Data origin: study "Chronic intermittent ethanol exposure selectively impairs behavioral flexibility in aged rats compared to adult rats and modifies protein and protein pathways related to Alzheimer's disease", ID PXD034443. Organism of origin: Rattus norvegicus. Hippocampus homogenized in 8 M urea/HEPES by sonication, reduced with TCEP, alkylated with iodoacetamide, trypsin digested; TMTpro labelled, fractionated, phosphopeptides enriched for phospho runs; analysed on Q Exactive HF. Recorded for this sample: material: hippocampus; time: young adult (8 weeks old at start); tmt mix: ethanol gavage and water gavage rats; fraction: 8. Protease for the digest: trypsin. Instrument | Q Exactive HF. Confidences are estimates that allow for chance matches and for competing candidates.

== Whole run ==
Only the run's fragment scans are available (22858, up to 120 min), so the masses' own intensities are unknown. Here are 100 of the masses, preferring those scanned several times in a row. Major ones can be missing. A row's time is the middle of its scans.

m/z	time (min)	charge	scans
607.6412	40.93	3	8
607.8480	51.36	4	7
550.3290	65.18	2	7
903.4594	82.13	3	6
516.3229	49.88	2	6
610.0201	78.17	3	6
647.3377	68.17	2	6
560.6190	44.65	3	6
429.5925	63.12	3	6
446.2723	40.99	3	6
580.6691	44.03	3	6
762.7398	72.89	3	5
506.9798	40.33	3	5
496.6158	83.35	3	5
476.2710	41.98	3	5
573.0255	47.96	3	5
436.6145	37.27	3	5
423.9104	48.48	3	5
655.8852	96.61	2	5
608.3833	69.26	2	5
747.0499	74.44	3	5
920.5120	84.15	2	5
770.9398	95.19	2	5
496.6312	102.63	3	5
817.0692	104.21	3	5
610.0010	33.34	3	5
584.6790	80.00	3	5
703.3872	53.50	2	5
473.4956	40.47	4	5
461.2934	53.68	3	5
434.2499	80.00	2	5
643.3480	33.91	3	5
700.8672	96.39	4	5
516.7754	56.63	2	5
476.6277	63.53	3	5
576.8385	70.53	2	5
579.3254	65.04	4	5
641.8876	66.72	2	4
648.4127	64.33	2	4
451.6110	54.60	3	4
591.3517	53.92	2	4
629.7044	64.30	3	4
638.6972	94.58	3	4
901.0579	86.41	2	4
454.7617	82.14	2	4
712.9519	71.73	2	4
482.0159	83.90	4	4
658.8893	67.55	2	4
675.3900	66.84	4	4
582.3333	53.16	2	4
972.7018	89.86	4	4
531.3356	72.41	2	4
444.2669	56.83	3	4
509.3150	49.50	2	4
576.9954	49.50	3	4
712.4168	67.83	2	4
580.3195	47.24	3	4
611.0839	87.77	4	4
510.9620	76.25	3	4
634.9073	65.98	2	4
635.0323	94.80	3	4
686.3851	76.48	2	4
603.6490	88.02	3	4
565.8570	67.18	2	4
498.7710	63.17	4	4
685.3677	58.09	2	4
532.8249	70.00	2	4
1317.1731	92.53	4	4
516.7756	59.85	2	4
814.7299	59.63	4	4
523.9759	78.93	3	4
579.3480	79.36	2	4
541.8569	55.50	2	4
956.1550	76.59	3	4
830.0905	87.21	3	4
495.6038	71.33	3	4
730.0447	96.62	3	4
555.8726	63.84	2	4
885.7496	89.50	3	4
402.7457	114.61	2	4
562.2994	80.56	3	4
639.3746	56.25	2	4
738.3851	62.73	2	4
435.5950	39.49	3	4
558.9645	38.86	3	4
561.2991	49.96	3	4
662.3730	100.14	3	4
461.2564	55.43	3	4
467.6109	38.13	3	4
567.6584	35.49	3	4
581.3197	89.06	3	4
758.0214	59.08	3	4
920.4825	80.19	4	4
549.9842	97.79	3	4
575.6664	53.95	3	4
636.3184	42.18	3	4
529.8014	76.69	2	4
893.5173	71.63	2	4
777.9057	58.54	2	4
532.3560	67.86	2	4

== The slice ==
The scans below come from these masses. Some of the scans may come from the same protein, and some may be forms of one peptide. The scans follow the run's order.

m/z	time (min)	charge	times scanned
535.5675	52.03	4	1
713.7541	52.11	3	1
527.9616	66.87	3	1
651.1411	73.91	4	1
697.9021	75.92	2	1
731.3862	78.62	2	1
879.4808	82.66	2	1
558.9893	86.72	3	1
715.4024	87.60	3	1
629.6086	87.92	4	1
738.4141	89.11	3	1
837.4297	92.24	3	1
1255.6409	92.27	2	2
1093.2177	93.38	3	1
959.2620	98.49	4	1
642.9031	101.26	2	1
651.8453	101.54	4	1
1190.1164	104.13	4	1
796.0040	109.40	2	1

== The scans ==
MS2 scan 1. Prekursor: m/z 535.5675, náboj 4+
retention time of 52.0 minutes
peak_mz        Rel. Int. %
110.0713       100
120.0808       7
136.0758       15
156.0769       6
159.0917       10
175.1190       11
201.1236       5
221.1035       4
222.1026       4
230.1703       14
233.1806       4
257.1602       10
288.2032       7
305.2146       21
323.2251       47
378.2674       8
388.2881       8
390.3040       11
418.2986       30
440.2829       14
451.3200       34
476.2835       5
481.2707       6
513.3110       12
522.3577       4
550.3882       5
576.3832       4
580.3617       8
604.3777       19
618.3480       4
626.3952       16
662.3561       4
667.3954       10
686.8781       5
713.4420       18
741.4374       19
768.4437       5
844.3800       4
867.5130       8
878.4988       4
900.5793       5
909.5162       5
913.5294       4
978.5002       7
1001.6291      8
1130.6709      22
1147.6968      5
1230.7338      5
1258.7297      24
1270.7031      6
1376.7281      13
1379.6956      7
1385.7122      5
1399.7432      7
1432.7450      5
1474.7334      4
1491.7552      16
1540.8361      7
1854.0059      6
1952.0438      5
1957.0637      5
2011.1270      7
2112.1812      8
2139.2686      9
Interpreted peaks: 136.0758 -> immonium Y; 305.2146 -> whole tag; 451.3200 -> y1; 580.3617 -> y2; 667.3954 -> y3; 768.4437 -> y4; 900.5793 -> b2; 1001.6291 -> b3; 1130.6709 -> b4; 1230.7338 -> a5; 1258.7297 -> b5; 1385.7122 -> y9-NH3
First choice: [TMTpro]-K[TMTpro]YTEQITSEK[TMTpro] - 99%
Protein: NADH dehydrogenase [ubiquinone] 1 alpha subcomplex subunit 5 (Ndufa5, Q63362)

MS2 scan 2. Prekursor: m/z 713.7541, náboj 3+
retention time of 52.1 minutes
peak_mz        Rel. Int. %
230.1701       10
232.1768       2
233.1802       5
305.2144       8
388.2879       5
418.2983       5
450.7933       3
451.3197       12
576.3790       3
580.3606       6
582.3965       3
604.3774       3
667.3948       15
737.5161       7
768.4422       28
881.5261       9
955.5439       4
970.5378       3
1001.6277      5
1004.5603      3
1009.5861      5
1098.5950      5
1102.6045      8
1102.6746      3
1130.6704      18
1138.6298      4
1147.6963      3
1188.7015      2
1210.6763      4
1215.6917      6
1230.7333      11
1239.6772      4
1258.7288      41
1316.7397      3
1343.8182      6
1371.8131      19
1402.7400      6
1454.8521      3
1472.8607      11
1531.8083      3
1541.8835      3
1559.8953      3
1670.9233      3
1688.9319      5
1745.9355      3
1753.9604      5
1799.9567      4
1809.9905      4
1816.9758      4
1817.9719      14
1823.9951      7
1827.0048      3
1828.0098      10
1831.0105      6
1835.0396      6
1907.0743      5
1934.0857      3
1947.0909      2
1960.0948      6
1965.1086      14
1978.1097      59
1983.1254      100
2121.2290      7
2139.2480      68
The same neutral mass as scan 1, at another charge and at about the same time. Recurring here: that scan's b3, b4, b5, y1, y2, y3 and y4.
Interpreted peaks: 305.2144 -> whole tag; 450.7933 -> b2²⁺; 451.3197 -> y1; 580.3606 -> y2; 667.3948 -> y3; 737.5161 -> b1; 768.4422 -> y4; 881.5261 -> y5; 1001.6277 -> b3; 1009.5861 -> y6; 1102.6746 -> a4; 1130.6704 -> b4; 1138.6298 -> y7; 1230.7333 -> a5; 1239.6772 -> y8; 1258.7288 -> b5; 1343.8182 -> a6; 1371.8131 -> b6; 1402.7400 -> y9; 1454.8521 -> b7-H2O; 1472.8607 -> b7; 1541.8835 -> b8-H2O; 1559.8953 -> b8; 1670.9233 -> b9-H2O; 1688.9319 -> b9; 2139.2480 -> precursor
First choice: [TMTpro]-K[TMTpro]YTEQITSEK[TMTpro] - 99%
Protein: NADH dehydrogenase [ubiquinone] 1 alpha subcomplex subunit 5 (Ndufa5, Q63362)

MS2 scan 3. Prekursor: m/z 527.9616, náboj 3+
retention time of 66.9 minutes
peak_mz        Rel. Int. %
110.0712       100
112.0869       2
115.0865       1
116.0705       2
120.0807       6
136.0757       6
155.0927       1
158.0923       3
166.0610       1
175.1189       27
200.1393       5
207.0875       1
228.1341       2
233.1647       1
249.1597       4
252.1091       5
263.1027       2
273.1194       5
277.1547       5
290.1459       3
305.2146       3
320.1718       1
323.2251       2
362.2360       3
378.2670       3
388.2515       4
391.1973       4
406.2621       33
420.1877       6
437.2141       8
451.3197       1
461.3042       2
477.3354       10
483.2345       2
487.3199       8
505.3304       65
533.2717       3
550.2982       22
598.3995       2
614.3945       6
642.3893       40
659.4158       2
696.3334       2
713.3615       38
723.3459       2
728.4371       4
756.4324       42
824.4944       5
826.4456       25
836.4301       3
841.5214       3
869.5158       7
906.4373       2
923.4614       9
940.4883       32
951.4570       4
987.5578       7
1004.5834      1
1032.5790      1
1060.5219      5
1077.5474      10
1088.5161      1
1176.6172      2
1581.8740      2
Interpreted peaks: 110.0712 -> immonium H; 112.0869 -> immonium R-NH3; 120.0807 -> immonium F; 136.0757 -> immonium Y; 158.0923 -> y1-NH3; 175.1189 -> y1; 200.1393 -> NL-CO internal; 228.1341 -> NL internal; 249.1597 -> LY-CO internal; 252.1091 -> HN internal; 263.1027 -> FD internal; 273.1194 -> y2-NH3; 277.1547 -> LY internal; 290.1459 -> y2; 305.2146 -> whole tag; 378.2670 -> a1; 391.1973 -> NLY internal; 406.2621 -> b1; 420.1877 -> y3-NH3; 437.2141 -> y3; 477.3354 -> a2; 487.3199 -> b2-H2O; 505.3304 -> b2; 533.2717 -> y4-NH3; 550.2982 -> y4; 614.3945 -> a3; 642.3893 -> b3; 696.3334 -> y5-NH3; 713.3615 -> y5; 728.4371 -> a4; 756.4324 -> b4; 826.4456 -> y6; 841.5214 -> a5; 869.5158 -> b5; 923.4614 -> y7-NH3; 940.4883 -> y7; 1004.5834 -> a6; 1032.5790 -> b6; 1060.5219 -> y8-NH3; 1077.5474 -> y8; 1176.6172 -> y9; 1581.8740 -> precursor
First choice: [TMTpro]-TVHNLYLFDR - 99%
Protein: Trafficking protein particle complex subunit 1 (Trappc1, Q2KMM2)

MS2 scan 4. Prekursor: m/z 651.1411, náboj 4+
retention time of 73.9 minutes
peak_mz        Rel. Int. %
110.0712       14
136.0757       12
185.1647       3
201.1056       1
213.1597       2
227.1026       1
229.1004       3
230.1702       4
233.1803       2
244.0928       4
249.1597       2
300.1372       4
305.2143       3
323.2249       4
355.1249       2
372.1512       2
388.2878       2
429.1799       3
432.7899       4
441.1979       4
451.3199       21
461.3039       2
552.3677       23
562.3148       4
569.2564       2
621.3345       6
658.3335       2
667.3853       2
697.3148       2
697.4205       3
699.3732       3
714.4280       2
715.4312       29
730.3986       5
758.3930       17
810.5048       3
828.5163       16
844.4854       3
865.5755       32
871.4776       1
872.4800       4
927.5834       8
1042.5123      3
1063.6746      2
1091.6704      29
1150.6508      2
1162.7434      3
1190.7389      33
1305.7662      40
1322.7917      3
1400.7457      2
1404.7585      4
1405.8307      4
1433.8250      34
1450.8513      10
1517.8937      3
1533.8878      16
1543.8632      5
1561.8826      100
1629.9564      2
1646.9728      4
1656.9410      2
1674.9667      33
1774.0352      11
Interpreted peaks: 136.0757 -> immonium Y; 185.1647 -> IV-CO internal; 213.1597 -> IV internal; 227.1026 -> PE internal; 244.0928 -> DQ internal; 305.2143 -> whole tag; 372.1512 -> DQQ internal; 441.1979 -> PEVD internal; 451.3199 -> y1; 552.3677 -> y2; 569.2564 -> PEVDQ internal; 697.3148 -> PEVDQQ internal; 697.4205 -> y3-H2O; 715.4312 -> y3; 810.5048 -> y4-H2O; 828.5163 -> y4; 865.5755 -> b2; 927.5834 -> y5; 1063.6746 -> a4; 1091.6704 -> b4; 1162.7434 -> a5; 1190.7389 -> b5; 1305.7662 -> b6; 1405.8307 -> a7; 1433.8250 -> b7; 1533.8878 -> a8; 1543.8632 -> b8-H2O; 1561.8826 -> b8; 1646.9728 -> a9; 1674.9667 -> b9; 1774.0352 -> b10
First choice: [TMTpro]-QK[TMTpro]PEVDQQIVIYTK[TMTpro] - 99%
Protein: Tetraspanin-5 (Tspan5, Q68VK5)

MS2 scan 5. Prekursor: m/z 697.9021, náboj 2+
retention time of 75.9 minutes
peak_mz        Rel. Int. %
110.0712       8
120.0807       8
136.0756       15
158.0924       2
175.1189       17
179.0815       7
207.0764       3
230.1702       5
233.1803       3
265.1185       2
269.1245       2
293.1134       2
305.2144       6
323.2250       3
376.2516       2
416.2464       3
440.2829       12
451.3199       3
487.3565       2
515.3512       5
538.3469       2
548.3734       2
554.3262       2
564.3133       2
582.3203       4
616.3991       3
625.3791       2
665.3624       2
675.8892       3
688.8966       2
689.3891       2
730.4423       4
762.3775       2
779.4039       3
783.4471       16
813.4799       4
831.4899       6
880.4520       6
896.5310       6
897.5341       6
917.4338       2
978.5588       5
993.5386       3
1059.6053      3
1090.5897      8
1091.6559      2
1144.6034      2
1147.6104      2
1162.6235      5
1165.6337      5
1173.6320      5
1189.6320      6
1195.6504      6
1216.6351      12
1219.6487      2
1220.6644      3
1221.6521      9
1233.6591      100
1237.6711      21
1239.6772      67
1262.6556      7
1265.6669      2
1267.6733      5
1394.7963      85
Interpreted peaks: 120.0807 -> immonium F; 158.0924 -> y1-NH3; 175.1189 -> y1; 305.2144 -> whole tag; 487.3565 -> a2; 515.3512 -> b2; 564.3133 -> y4; 616.3991 -> b3; 665.3624 -> y5; 688.8966 -> precursor-H2O²⁺; 689.3891 -> precursor-NH3²⁺; 730.4423 -> b4; 762.3775 -> y6-NH3; 779.4039 -> y6; 813.4799 -> b5-H2O; 831.4899 -> b5; 880.4520 -> y7; 978.5588 -> b6; 993.5386 -> y8; 1394.7963 -> precursor
First choice: [TMTpro]-PITNTFLER - 99%
Protein: Amine oxidase [flavin-containing] B (Maob, P19643)

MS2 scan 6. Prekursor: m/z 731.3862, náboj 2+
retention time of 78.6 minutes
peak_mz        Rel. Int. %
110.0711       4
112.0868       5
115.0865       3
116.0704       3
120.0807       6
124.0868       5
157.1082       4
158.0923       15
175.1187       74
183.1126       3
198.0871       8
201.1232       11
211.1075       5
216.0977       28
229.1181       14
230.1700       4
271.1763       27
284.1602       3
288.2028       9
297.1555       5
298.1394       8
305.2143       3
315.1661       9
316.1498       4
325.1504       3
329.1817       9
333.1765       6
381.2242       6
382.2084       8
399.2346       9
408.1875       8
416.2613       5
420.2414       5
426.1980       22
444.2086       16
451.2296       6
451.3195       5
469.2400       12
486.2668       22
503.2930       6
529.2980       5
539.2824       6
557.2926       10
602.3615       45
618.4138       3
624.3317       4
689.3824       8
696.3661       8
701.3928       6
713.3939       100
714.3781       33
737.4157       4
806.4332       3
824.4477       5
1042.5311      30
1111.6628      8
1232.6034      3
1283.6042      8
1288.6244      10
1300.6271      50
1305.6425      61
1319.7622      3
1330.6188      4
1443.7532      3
Interpreted peaks: 112.0868 -> immonium R-NH3; 120.0807 -> immonium F; 157.1082 -> y1-H2O; 158.0923 -> y1-NH3; 175.1187 -> y1; 305.2143 -> whole tag; 420.2414 -> b1; 624.3317 -> b3; 737.4157 -> b4; 806.4332 -> b5-H2O; 824.4477 -> b5; 1042.5311 -> y9
First choice: [TMTpro]-DGFLSFQTSR - 99%
Protein: Trafficking protein particle complex subunit 1 (Trappc1, Q2KMM2)

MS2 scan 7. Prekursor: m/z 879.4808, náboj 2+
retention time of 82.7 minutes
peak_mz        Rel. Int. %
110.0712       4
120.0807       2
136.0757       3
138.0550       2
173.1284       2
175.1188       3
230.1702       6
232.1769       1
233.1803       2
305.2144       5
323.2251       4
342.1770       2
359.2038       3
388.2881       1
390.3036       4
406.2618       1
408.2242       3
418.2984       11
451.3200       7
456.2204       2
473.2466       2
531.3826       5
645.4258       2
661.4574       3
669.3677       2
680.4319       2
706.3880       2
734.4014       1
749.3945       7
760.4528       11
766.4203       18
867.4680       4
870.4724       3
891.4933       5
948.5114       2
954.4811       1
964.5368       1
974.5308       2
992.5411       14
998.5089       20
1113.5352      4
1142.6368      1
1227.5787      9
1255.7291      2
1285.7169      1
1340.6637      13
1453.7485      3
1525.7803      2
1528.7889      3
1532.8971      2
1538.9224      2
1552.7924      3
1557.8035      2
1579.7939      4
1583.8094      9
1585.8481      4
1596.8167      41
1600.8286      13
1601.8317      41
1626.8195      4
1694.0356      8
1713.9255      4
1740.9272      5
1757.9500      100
Interpreted peaks: 175.1188 -> y1; 305.2144 -> whole tag; 342.1770 -> y3-NH3; 359.2038 -> y3; 390.3036 -> a1; 408.2242 -> PPVN internal; 418.2984 -> b1; 456.2204 -> y4-NH3; 473.2466 -> y4; 531.3826 -> b2; 645.4258 -> b3; 669.3677 -> y6; 749.3945 -> y7-NH3; 760.4528 -> b4; 766.4203 -> y7; 867.4680 -> y8; 870.4724 -> precursor-H2O²⁺; 891.4933 -> b5; 974.5308 -> b6-H2O; 992.5411 -> b6; 998.5089 -> y9; 1113.5352 -> y10; 1227.5787 -> y11; 1285.7169 -> b9; 1340.6637 -> y12; 1757.9500 -> precursor
First choice: [TMTpro]-LLNDMTPPVNPSR - 99%
Protein: Calnexin (Canx, P35565)

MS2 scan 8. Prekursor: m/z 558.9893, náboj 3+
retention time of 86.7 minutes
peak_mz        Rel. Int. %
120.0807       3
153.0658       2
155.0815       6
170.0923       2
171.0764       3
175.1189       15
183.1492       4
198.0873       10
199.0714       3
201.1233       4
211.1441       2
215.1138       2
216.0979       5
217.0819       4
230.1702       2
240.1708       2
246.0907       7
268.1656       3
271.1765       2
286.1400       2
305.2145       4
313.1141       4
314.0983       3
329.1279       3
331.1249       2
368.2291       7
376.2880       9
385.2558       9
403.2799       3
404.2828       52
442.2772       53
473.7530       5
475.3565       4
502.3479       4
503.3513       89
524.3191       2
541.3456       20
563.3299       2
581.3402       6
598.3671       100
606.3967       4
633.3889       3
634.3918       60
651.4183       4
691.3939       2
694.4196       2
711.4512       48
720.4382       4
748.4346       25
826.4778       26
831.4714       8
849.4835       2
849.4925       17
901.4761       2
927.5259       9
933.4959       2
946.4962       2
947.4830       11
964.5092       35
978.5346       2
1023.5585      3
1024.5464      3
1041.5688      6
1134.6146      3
Interpreted peaks: 155.0815 -> GP internal; 175.1189 -> y1; 183.1492 -> PI-CO internal; 198.0873 -> NT-H2O internal; 199.0714 -> TD-H2O internal; 211.1441 -> PI internal; 216.0979 -> NT internal; 217.0819 -> TD internal; 246.0907 -> MN internal; 268.1656 -> GPI internal; 271.1765 -> y5²⁺; 286.1400 -> DLG internal; 305.2145 -> whole tag; 313.1141 -> NTD-H2O internal; 331.1249 -> NTD internal; 368.2291 -> y3-NH3; 376.2880 -> a1; 385.2558 -> y3; 404.2828 -> b1; 442.2772 -> y4; 475.3565 -> a2; 503.3513 -> b2; 524.3191 -> y5-NH3; 541.3456 -> y5; 581.3402 -> y6-NH3; 598.3671 -> y6; 606.3967 -> a3; 634.3918 -> b3; 694.4196 -> y7-NH3; 711.4512 -> y7; 720.4382 -> a4; 748.4346 -> b4; 826.4778 -> y8; 831.4714 -> b5-H2O; 849.4835 -> b5; 927.5259 -> y9; 946.4962 -> b6-H2O; 947.4830 -> b6-NH3; 964.5092 -> b6; 1023.5585 -> y10-H2O; 1024.5464 -> y10-NH3; 1041.5688 -> y10; 1134.6146 -> b8
First choice: [TMTpro]-VVMNTDLGVGPIR - 99%
Protein: Trafficking protein particle complex subunit 1 (Trappc1, Q2KMM2)

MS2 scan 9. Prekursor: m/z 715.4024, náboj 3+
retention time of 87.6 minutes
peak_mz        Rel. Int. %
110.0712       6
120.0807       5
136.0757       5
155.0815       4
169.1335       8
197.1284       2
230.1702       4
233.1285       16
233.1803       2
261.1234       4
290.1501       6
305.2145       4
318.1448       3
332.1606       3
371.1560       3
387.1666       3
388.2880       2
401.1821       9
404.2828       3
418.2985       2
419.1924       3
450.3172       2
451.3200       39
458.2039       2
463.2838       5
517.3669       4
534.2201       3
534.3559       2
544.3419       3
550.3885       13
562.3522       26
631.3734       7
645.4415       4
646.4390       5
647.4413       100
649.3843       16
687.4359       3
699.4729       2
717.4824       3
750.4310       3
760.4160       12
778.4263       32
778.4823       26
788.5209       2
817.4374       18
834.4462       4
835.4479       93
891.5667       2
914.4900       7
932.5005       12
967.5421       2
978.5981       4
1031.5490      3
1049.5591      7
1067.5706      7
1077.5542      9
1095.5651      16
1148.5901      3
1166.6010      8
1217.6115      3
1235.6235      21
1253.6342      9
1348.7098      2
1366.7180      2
Interpreted peaks: 136.0757 -> immonium Y; 155.0815 -> GP internal; 169.1335 -> PV-CO internal; 197.1284 -> PV internal; 233.1285 -> PY-CO internal; 261.1234 -> PY internal; 305.2145 -> whole tag; 318.1448 -> GPY internal; 332.1606 -> PYA internal; 371.1560 -> SEGP internal; 419.1924 -> PYAS internal; 451.3200 -> y1; 463.2838 -> b2; 534.3559 -> a3; 544.3419 -> b3-H2O; 550.3885 -> y2; 562.3522 -> b3; 631.3734 -> b4-H2O; 647.4413 -> y3; 649.3843 -> b4; 750.4310 -> a5; 760.4160 -> b5-H2O; 778.4263 -> b5; 778.4823 -> y4; 817.4374 -> b6-H2O; 835.4479 -> b6; 891.5667 -> y5; 914.4900 -> b7-H2O; 932.5005 -> b7; 978.5981 -> y6; 1067.5706 -> a8; 1077.5542 -> b8-H2O; 1095.5651 -> b8; 1148.5901 -> b9-H2O; 1166.6010 -> b9; 1235.6235 -> b10-H2O; 1253.6342 -> b10; 1348.7098 -> b11-H2O; 1366.7180 -> b11
First choice: [TMTpro]-GTVSEGPYASLMPVK[TMTpro] - 99%
Protein: Phosphatidylinositol 4-phosphate 5-kinase type-1 alpha (Pip5k1a, D3ZSI8)

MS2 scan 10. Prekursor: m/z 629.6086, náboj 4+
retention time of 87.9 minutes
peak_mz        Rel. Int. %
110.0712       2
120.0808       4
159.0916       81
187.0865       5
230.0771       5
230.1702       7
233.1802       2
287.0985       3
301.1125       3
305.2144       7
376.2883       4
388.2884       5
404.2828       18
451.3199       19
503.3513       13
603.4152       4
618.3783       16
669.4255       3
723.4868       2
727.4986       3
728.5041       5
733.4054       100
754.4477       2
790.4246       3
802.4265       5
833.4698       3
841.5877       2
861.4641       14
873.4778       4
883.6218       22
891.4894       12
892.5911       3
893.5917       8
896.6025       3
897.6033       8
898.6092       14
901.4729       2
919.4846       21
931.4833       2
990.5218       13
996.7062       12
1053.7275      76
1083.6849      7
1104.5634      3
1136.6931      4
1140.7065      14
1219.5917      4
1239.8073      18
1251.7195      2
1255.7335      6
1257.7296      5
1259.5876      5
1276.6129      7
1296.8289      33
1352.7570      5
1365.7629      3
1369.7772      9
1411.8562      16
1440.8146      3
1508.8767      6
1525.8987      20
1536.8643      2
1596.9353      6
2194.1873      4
Interpreted peaks: 159.0916 -> immonium W; 230.0771 -> ND internal; 287.0985 -> NDG internal; 301.1125 -> AND internal; 305.2144 -> whole tag; 376.2883 -> a1; 404.2828 -> b1; 451.3199 -> y1; 503.3513 -> b2; 603.4152 -> GLK[TMTpro] internal; 618.3783 -> b3; 733.4054 -> b4; 754.4477 -> y8-H2O²⁺; 883.6218 -> y2; 891.4894 -> a5; 901.4729 -> b5-H2O; 919.4846 -> b5; 990.5218 -> b6; 996.7062 -> y3; 1053.7275 -> y4; 1104.5634 -> b7; 1219.5917 -> b8; 1239.8073 -> y5; 1259.5876 -> b9-NH3; 1276.6129 -> b9; 1296.8289 -> y6; 1411.8562 -> y7; 1508.8767 -> y8-NH3; 1525.8987 -> y8; 1596.9353 -> y9
First choice: [TMTpro]-VVDDWANDGWGLK[TMTpro]K[TMTpro] - 99%
Protein: Calnexin (Canx, P35565)

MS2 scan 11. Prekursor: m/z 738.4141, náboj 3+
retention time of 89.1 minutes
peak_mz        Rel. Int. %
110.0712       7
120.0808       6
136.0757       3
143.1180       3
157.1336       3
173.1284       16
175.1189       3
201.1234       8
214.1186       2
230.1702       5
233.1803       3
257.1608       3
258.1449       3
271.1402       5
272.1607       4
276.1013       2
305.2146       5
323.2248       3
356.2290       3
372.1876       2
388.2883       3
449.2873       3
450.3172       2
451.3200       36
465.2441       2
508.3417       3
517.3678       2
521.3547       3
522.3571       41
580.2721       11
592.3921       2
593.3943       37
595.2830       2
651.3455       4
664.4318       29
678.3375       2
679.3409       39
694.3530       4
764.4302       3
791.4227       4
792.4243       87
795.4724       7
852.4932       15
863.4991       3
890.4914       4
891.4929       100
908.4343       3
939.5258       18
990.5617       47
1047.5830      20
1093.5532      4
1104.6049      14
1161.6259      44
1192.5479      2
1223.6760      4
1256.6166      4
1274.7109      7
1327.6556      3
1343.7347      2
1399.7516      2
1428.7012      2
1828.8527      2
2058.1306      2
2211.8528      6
Interpreted peaks: 173.1284 -> IS-CO internal; 201.1234 -> IS internal; 214.1186 -> VGG internal; 258.1449 -> GIS internal; 271.1402 -> VGGG internal; 276.1013 -> SGM internal; 305.2146 -> whole tag; 451.3200 -> y1; 465.2441 -> b1; 522.3571 -> y2; 580.2721 -> b2; 593.3943 -> y3; 651.3455 -> a3; 664.4318 -> y4; 679.3409 -> b3; 764.4302 -> a4; 792.4243 -> b4; 795.4724 -> y5; 852.4932 -> y6; 863.4991 -> a5; 891.4929 -> b5; 939.5258 -> y7; 990.5617 -> b6; 1047.5830 -> b7; 1104.6049 -> b8; 1161.6259 -> b9; 1223.6760 -> y11; 1274.7109 -> b10; 1343.7347 -> b11-H2O
First choice: [TMTpro]-C[Carbamidomethyl]DVIVVGGGISGMAAAK[TMTpro] - 99%
Protein: Amine oxidase [flavin-containing] B (Maob, P19643)

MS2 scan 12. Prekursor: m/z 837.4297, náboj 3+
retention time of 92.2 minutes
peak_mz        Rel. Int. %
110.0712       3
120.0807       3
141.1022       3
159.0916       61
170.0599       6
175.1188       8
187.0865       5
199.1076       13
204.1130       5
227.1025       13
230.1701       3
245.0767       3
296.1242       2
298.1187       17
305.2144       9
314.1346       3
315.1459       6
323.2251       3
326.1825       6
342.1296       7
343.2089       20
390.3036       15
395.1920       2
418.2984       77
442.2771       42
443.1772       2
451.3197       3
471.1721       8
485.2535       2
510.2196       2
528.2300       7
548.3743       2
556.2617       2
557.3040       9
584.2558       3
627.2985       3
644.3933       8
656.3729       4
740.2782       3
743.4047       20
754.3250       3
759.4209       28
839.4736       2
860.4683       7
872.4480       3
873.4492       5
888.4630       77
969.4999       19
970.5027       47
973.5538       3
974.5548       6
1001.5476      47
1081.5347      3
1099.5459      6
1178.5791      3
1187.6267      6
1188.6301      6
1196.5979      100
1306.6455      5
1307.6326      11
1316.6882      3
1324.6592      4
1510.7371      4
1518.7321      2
Interpreted peaks: 159.0916 -> immonium W; 175.1188 -> y1; 199.1076 -> PE-CO internal; 227.1025 -> PE internal; 245.0767 -> ED internal; 296.1242 -> PES-H2O internal; 305.2144 -> whole tag; 314.1346 -> PES internal; 315.1459 -> WQ internal; 326.1825 -> y3-NH3; 342.1296 -> PED internal; 343.2089 -> y3; 390.3036 -> a1; 418.2984 -> b1; 442.2771 -> y4; 443.1772 -> EPES internal; 471.1721 -> PEDE internal; 485.2535 -> y9²⁺; 528.2300 -> PESVD internal; 557.3040 -> y5; 584.2558 -> PEDEI internal; 627.2985 -> PESVDV internal; 644.3933 -> b3; 656.3729 -> y6; 743.4047 -> y7; 759.4209 -> b4; 860.4683 -> a5; 872.4480 -> y8; 888.4630 -> b5; 969.4999 -> y9; 973.5538 -> a6; 1001.5476 -> b6; 1178.5791 -> y11-NH3; 1187.6267 -> b7; 1188.6301 -> b7 M+1
First choice: [TMTpro]-IPEDEIWQPEPESVDVPAR - 99%
Protein: Amine oxidase [flavin-containing] B (Maob, P19643)

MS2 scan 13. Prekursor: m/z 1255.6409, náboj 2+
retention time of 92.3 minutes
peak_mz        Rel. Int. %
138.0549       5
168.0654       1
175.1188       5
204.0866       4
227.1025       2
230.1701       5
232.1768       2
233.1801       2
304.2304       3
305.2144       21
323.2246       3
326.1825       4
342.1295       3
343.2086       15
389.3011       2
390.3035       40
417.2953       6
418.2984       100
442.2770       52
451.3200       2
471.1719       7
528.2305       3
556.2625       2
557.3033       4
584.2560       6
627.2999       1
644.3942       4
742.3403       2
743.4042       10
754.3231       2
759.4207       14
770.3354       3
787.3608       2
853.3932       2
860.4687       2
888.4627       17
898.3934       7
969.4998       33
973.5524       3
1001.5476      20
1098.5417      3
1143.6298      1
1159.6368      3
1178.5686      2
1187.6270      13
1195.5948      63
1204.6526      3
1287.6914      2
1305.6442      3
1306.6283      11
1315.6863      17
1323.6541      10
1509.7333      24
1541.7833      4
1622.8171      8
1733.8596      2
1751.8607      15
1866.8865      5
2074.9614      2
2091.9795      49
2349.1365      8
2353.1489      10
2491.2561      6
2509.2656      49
Same neutral mass as scan 12, in a different charge state and at about the same time. Shared peaks include scan 12's b6, b7, y1, y3, y4, y5, y7 and y9.
Interpreted peaks: 175.1188 -> y1; 227.1025 -> PE internal; 305.2144 -> whole tag; 326.1825 -> y3-NH3; 342.1295 -> PED internal; 343.2086 -> y3; 390.3035 -> a1; 418.2984 -> b1; 442.2770 -> y4; 471.1719 -> PEDE internal; 528.2305 -> PESVD internal; 557.3033 -> y5; 584.2560 -> PEDEI internal; 627.2999 -> PESVDV internal; 644.3942 -> b3; 743.4042 -> y7; 759.4207 -> b4; 770.3354 -> PEDEIW internal; 860.4687 -> a5; 888.4627 -> b5; 969.4998 -> y9; 973.5524 -> a6; 1001.5476 -> b6; 1098.5417 -> y10; 1159.6368 -> a7; 1178.5686 -> y11-NH3; 1187.6270 -> b7; 1195.5948 -> y11; 1287.6914 -> a8; 1305.6442 -> y12-H2O; 1306.6283 -> y12-NH3; 1315.6863 -> b8; 1323.6541 -> y12; 1509.7333 -> y13; 1541.7833 -> b10; 1622.8171 -> y14; 1733.8596 -> y15-H2O; 1751.8607 -> y15; 1866.8865 -> y16; 2074.9614 -> y18-H2O
First choice: [TMTpro]-IPEDEIWQPEPESVDVPAR - 99%
Protein: Amine oxidase [flavin-containing] B (Maob, P19643)

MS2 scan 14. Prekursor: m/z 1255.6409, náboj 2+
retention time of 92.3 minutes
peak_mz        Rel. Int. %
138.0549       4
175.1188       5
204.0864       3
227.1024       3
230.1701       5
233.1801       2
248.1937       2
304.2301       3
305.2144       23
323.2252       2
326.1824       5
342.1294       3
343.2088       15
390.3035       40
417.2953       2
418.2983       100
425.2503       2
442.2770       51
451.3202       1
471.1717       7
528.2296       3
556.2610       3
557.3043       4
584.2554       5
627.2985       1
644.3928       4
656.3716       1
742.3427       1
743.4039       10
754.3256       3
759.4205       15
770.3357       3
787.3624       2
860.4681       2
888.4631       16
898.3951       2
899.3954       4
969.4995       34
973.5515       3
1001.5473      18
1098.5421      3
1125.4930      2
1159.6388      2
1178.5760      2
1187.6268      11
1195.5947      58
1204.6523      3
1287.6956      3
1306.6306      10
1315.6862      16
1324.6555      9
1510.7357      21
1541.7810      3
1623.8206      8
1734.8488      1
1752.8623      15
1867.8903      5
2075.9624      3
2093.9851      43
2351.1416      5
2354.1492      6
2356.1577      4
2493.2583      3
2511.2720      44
The same precursor as scan 13 and at about the same time. The peaks in common include scan 13's y1, y3, y4, y5, y7, y9, y10 and y11.
Interpreted peaks: 175.1188 -> y1; 227.1024 -> PE internal; 305.2144 -> whole tag; 326.1824 -> y3-NH3; 342.1294 -> PED internal; 343.2088 -> y3; 390.3035 -> a1; 418.2983 -> b1; 425.2503 -> y4-NH3; 442.2770 -> y4; 471.1717 -> PEDE internal; 528.2296 -> PESVD internal; 557.3043 -> y5; 584.2554 -> PEDEI internal; 627.2985 -> PESVDV internal; 644.3928 -> b3; 656.3716 -> y6; 743.4039 -> y7; 759.4205 -> b4; 770.3357 -> PEDEIW internal; 860.4681 -> a5; 888.4631 -> b5; 969.4995 -> y9; 973.5515 -> a6; 1001.5473 -> b6; 1098.5421 -> y10; 1159.6388 -> a7; 1178.5760 -> y11-NH3; 1187.6268 -> b7; 1195.5947 -> y11; 1287.6956 -> a8; 1306.6306 -> y12-NH3; 1315.6862 -> b8; 1541.7810 -> b10; 2075.9624 -> y18-NH3
First choice: [TMTpro]-IPEDEIWQPEPESVDVPAR - 99%
Protein: Amine oxidase [flavin-containing] B (Maob, P19643)

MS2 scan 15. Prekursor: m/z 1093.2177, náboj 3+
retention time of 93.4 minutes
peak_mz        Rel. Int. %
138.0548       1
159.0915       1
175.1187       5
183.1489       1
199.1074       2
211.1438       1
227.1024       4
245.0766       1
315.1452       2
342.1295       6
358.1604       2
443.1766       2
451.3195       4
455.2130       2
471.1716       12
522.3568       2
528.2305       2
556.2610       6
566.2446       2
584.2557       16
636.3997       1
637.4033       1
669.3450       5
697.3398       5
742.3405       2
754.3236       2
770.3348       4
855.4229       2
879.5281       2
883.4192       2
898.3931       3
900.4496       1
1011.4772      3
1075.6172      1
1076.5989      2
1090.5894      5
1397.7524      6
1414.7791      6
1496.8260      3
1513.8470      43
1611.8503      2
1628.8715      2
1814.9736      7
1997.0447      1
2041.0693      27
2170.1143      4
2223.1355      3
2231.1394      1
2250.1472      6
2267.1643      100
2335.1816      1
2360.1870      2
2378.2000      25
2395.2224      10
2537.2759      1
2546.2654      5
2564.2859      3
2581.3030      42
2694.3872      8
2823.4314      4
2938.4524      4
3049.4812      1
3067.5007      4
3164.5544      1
Interpreted peaks: 159.0915 -> immonium W; 175.1187 -> y1; 183.1489 -> a2; 199.1074 -> PE-CO internal; 211.1438 -> b2; 227.1024 -> PE internal; 245.0766 -> ED internal; 315.1452 -> WQ internal; 342.1295 -> PED internal; 358.1604 -> DEI internal; 443.1766 -> EPES internal; 455.2130 -> b4; 471.1716 -> PEDE internal; 528.2305 -> PESVD internal; 556.2610 -> a5; 566.2446 -> b5-H2O; 584.2557 -> b5; 669.3450 -> a6; 697.3398 -> b6; 770.3348 -> PEDEIW internal; 855.4229 -> a7; 883.4192 -> b7; 1011.4772 -> b8; 1090.5894 -> y9; 1397.7524 -> y12-NH3; 1414.7791 -> y12; 1496.8260 -> y13-NH3; 1513.8470 -> y13; 1611.8503 -> y14-NH3; 1628.8715 -> y14; 1814.9736 -> y16; 2041.0693 -> y18; 2170.1143 -> y19; 2250.1472 -> y20-NH3; 2267.1643 -> y20; 2378.2000 -> y21-NH3; 2395.2224 -> y21; 2564.2859 -> y22-NH3; 2581.3030 -> y22; 2694.3872 -> y23; 2823.4314 -> y24; 2938.4524 -> y25; 3049.4812 -> y26-H2O; 3067.5007 -> y26; 3164.5544 -> y27
First choice: IPEDEIWQPEPESVDVPARPITNTFLER - 99%
Protein: Amine oxidase [flavin-containing] B (Maob, P19643)

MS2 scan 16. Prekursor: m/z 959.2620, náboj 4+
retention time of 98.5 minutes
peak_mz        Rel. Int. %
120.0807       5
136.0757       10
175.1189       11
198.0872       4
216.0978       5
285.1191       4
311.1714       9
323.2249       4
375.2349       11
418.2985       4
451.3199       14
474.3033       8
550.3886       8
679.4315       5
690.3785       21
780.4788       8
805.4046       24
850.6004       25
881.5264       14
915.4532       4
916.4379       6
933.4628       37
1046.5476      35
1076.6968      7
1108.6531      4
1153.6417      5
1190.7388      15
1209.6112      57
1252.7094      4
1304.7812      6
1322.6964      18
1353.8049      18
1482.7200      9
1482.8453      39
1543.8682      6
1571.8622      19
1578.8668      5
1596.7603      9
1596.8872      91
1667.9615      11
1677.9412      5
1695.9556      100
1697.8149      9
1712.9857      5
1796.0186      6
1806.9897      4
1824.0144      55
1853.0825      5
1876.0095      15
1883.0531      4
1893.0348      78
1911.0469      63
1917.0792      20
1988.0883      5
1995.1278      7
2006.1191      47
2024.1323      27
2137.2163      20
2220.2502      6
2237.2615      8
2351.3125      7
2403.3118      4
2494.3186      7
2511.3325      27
Interpreted peaks: 136.0757 -> immonium Y; 175.1189 -> y1; 198.0872 -> QS-H2O internal; 216.0978 -> QS internal; 375.2349 -> y3; 418.2985 -> b1; 474.3033 -> y4; 690.3785 -> y6; 805.4046 -> y7; 850.6004 -> b2; 915.4532 -> y8-H2O; 916.4379 -> y8-NH3; 933.4628 -> y8; 1046.5476 -> y9; 1076.6968 -> b4; 1190.7388 -> b5; 1209.6112 -> y10; 1322.6964 -> y11; 1353.8049 -> b6; 1482.7200 -> y12; 1482.8453 -> b7; 1578.8668 -> b8-H2O; 1596.7603 -> y13; 1596.8872 -> b8; 1667.9615 -> a9; 1677.9412 -> b9-H2O; 1695.9556 -> b9; 1697.8149 -> y14; 1796.0186 -> a10; 1806.9897 -> b10-NH3; 1824.0144 -> b10; 1883.0531 -> a11; 1893.0348 -> b11-H2O; 1911.0469 -> b11; 2006.1191 -> b12-H2O; 2024.1323 -> b12; 2137.2163 -> b13; 2220.2502 -> b14-H2O; 2494.3186 -> b16-H2O
First choice: [TMTpro]-LK[TMTpro]PENYENVQSLLTNC[Carbamidomethyl]IYLQDSEVTVR - 99%
Protein: Metallophosphoesterase domain containing 1 (Mpped1, A0ABK0L833)

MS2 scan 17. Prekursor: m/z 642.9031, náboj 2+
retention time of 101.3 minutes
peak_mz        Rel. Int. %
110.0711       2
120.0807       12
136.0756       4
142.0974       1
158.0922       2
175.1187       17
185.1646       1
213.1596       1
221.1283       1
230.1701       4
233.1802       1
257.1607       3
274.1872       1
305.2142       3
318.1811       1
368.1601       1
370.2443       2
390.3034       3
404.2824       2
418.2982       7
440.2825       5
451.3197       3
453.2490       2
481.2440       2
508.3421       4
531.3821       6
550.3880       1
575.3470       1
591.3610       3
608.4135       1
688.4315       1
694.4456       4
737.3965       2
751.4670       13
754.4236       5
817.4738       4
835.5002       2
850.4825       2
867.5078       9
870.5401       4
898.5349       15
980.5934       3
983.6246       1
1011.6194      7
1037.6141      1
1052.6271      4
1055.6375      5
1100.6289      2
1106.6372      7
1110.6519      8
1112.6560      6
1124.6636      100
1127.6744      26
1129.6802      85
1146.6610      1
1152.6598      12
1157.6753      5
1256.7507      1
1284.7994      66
Interpreted peaks: 120.0807 -> immonium F; 136.0756 -> immonium Y; 158.0922 -> y1-NH3; 175.1187 -> y1; 257.1607 -> y2-NH3; 274.1872 -> y2; 305.2142 -> whole tag; 318.1811 -> GFL internal; 368.1601 -> YGF internal; 370.2443 -> y3-NH3; 390.3034 -> a1; 418.2982 -> b1; 481.2440 -> LYGF internal; 531.3821 -> b2; 591.3610 -> y5; 694.4456 -> b3; 737.3965 -> y6-NH3; 751.4670 -> b4; 754.4236 -> y6; 850.4825 -> y7-NH3; 867.5078 -> y7; 870.5401 -> a5; 898.5349 -> b5; 983.6246 -> a6; 1011.6194 -> b6; 1284.7994 -> precursor
First choice: [TMTpro]-LLYGFLVR - 99%
Protein: Nicastrin (Ncstn, Q8CGU6)

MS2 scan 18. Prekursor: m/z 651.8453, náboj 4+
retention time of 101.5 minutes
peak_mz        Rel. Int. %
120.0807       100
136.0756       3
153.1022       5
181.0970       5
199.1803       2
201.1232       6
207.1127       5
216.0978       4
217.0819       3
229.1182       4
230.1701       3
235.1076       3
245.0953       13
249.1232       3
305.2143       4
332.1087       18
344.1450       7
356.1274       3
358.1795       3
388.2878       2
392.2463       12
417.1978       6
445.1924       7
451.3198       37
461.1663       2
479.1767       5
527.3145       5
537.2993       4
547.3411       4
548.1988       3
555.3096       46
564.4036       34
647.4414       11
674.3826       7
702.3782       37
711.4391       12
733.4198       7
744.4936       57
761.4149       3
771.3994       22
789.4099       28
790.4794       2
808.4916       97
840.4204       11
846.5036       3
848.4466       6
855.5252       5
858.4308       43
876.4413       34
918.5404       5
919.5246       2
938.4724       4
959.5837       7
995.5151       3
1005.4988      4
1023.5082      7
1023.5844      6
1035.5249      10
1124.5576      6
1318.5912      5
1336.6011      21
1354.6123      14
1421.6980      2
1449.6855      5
Interpreted peaks: 120.0807 -> immonium F; 136.0756 -> immonium Y; 201.1232 -> IS internal; 207.1127 -> FS-CO internal; 216.0978 -> SQ internal; 217.0819 -> TD internal; 229.1182 -> DI internal; 235.1076 -> FS internal; 245.0953 -> PM[Oxidation] internal; 249.1232 -> FT internal; 305.2143 -> whole tag; 332.1087 -> TDD internal; 344.1450 -> DDI internal; 358.1795 -> PM[Oxidation]L internal; 392.2463 -> b1; 445.1924 -> TDDI internal; 451.3198 -> y1; 479.1767 -> FTDD internal; 527.3145 -> a2; 537.2993 -> b2-H2O; 555.3096 -> b2; 564.4036 -> y2; 647.4414 -> y3-CH4SO; 674.3826 -> a3; 702.3782 -> b3; 711.4391 -> y3; 744.4936 -> y4-CH4SO; 761.4149 -> a4; 771.3994 -> b4-H2O; 789.4099 -> b4; 790.4794 -> y4-H2O; 808.4916 -> y4; 848.4466 -> a5; 858.4308 -> b5-H2O; 876.4413 -> b5; 919.5246 -> y5-NH3; 959.5837 -> y6-CH4SO; 995.5151 -> a6; 1005.4988 -> b6-H2O; 1023.5082 -> b6; 1023.5844 -> y6; 1124.5576 -> b7; 1336.6011 -> b9-H2O; 1354.6123 -> b9; 1449.6855 -> b10-H2O
First choice: [TMTpro]-SYFSSFTDDIISQPM[Oxidation]LK[TMTpro] with an M+1 precursor - 99%
Protein: Mitochondrial import receptor subunit TOM70 (Tomm70, Q75Q39)

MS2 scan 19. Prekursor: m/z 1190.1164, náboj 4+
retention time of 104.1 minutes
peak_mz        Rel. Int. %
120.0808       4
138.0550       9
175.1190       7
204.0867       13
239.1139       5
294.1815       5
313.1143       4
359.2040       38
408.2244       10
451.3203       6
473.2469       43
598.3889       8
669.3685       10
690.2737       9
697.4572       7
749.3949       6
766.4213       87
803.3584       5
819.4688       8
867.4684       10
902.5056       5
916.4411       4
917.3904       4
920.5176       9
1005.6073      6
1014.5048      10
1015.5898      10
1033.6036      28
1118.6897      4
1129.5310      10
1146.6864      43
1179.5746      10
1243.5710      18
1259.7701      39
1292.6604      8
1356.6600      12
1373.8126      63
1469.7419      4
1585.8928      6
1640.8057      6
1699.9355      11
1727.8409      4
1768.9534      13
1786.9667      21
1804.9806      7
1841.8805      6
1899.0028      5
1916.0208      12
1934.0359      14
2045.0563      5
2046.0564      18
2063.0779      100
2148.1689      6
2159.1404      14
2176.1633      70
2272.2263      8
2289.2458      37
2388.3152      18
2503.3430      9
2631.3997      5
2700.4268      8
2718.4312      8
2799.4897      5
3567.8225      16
Relative to scan 7, the neutral mass is about 2999.49 Da heavier. The peaks in common include scan 7's y1, y3, y4, y6, y7 and y8.
Interpreted peaks: 120.0808 -> immonium F; 175.1190 -> y1; 294.1815 -> PPV internal; 359.2040 -> y3; 408.2244 -> PPVN internal; 473.2469 -> y4; 669.3685 -> y6; 690.2737 -> PDNSFE internal; 749.3949 -> y7-NH3; 766.4213 -> y7; 819.4688 -> b4; 867.4684 -> y8; 902.5056 -> b5-H2O; 920.5176 -> b5; 1005.6073 -> a6; 1014.5048 -> y9; 1015.5898 -> b6-H2O; 1033.6036 -> b6; 1118.6897 -> a7; 1129.5310 -> y10; 1146.6864 -> b7; 1179.5746 -> y11-CH4SO; 1243.5710 -> y11; 1259.7701 -> b8; 1292.6604 -> y12-CH4SO; 1356.6600 -> y12; 1373.8126 -> b9; 1469.7419 -> y13; 1585.8928 -> b11; 1640.8057 -> y15; 1699.9355 -> b12; 1727.8409 -> y16; 1768.9534 -> b13-H2O; 1786.9667 -> b13; 1841.8805 -> y17; 1916.0208 -> b14-H2O; 1934.0359 -> b14; 2045.0563 -> b34²⁺; 2046.0564 -> b15-NH3; 2063.0779 -> b15; 2148.1689 -> a16; 2159.1404 -> b16-NH3; 2176.1633 -> b16; 2272.2263 -> b17-NH3; 2289.2458 -> b17; 2388.3152 -> b18; 2503.3430 -> b19; 2631.3997 -> b20; 2700.4268 -> b21-H2O; 2718.4312 -> b21; 2799.4897 -> b22-H2O
First choice: [TMTpro]-THLYTLILNPDNSFEILVDQSVVNSGNLLNDM[Oxidation]TPPVNPSR - 99%
Protein: Calnexin (Canx, P35565)

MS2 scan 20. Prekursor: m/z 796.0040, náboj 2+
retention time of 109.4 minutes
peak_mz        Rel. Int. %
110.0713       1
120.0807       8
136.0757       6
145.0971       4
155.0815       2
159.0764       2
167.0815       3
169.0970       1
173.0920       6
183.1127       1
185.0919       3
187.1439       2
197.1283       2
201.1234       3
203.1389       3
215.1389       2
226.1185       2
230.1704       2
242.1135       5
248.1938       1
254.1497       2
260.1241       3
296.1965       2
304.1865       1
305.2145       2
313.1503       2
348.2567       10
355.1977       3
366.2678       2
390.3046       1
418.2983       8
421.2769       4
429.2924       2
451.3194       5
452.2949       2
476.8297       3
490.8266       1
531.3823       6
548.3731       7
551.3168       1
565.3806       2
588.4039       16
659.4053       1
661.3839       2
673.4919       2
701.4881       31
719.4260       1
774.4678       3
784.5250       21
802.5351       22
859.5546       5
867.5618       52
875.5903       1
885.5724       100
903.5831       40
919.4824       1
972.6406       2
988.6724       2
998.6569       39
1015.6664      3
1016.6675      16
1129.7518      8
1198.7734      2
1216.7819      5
Interpreted peaks: 145.0971 -> AT-CO internal; 155.0815 -> AT-H2O internal; 159.0764 -> SA internal; 173.0920 -> AT internal; 183.1127 -> LS-H2O internal; 187.1439 -> LT-CO internal; 197.1283 -> LT-H2O internal; 201.1234 -> LS internal; 203.1389 -> y2; 215.1389 -> LT internal; 242.1135 -> SAT-H2O internal; 260.1241 -> SAT internal; 304.1865 -> y3; 305.2145 -> whole tag; 390.3046 -> a1; 418.2983 -> b1; 531.3823 -> b2; 588.4039 -> b3; 673.4919 -> a4; 701.4881 -> b4; 784.5250 -> b5-H2O; 802.5351 -> b5; 875.5903 -> a6; 885.5724 -> b6-H2O; 903.5831 -> b6; 988.6724 -> a7; 998.6569 -> b7-H2O; 1016.6675 -> b7; 1129.7518 -> b8; 1198.7734 -> b9-H2O; 1216.7819 -> b9
First choice: [TMTpro]-LLGLTTILSATAL - 99%
Protein: Amine oxidase [flavin-containing] B (Maob, P19643)

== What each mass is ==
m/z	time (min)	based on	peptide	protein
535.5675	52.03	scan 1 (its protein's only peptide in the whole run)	[TMTpro]-K[TMTpro]YTEQITSEK[TMTpro]	Ndufa5 (rests on one peptide)
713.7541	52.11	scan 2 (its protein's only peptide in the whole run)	[TMTpro]-K[TMTpro]YTEQITSEK[TMTpro]	Ndufa5 (rests on one peptide)
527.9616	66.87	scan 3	[TMTpro]-TVHNLYLFDR	Trappc1
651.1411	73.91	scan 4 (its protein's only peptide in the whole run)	[TMTpro]-QK[TMTpro]PEVDQQIVIYTK[TMTpro]	Tspan5 (rests on one peptide)
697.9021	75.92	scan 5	[TMTpro]-PITNTFLER	Maob
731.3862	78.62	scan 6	[TMTpro]-DGFLSFQTSR	Trappc1
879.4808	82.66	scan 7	[TMTpro]-LLNDMTPPVNPSR	Canx
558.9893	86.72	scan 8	[TMTpro]-VVMNTDLGVGPIR	Trappc1
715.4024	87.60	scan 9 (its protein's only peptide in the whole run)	[TMTpro]-GTVSEGPYASLMPVK[TMTpro]	Pip5k1a (rests on one peptide)
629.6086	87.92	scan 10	[TMTpro]-VVDDWANDGWGLK[TMTpro]K[TMTpro]	Canx
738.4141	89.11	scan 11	[TMTpro]-C[Carbamidomethyl]DVIVVGGGISGMAAAK[TMTpro]	Maob
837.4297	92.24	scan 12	[TMTpro]-IPEDEIWQPEPESVDVPAR	Maob
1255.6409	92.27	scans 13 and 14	[TMTpro]-IPEDEIWQPEPESVDVPAR	Maob
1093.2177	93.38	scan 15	IPEDEIWQPEPESVDVPARPITNTFLER	Maob
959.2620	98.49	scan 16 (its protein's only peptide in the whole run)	[TMTpro]-LK[TMTpro]PENYENVQSLLTNC[Carbamidomethyl]IYLQDSEVTVR	Mpped1 (rests on one peptide)
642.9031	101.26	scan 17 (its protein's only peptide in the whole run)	[TMTpro]-LLYGFLVR	Ncstn (rests on one peptide)
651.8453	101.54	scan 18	[TMTpro]-SYFSSFTDDIISQPM[Oxidation]LK[TMTpro] with an M+1 precursor	Tomm70
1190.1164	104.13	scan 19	[TMTpro]-THLYTLILNPDNSFEILVDQSVVNSGNLLNDM[Oxidation]TPPVNPSR	Canx
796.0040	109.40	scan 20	[TMTpro]-LLGLTTILSATAL	Maob

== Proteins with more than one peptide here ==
- Scans 3, 6 and 8: 3 peptides of Trafficking protein particle complex subunit 1 (Trappc1, Q2KMM2). These scans cover residues 2-11, 59-68 and 82-94 of its 145 residues.
- Scans 5, 11, 12, 13, 14, 15 and 20: 5 peptides of Amine oxidase [flavin-containing] B (Maob, P19643). These scans cover residues 5-21, 457-484 and 495-507 of its 520 residues.
- Scans 7, 10 and 19: 3 peptides of Calnexin (Canx, P35565). These scans cover residues 236-275 and 447-460 of its 591 residues.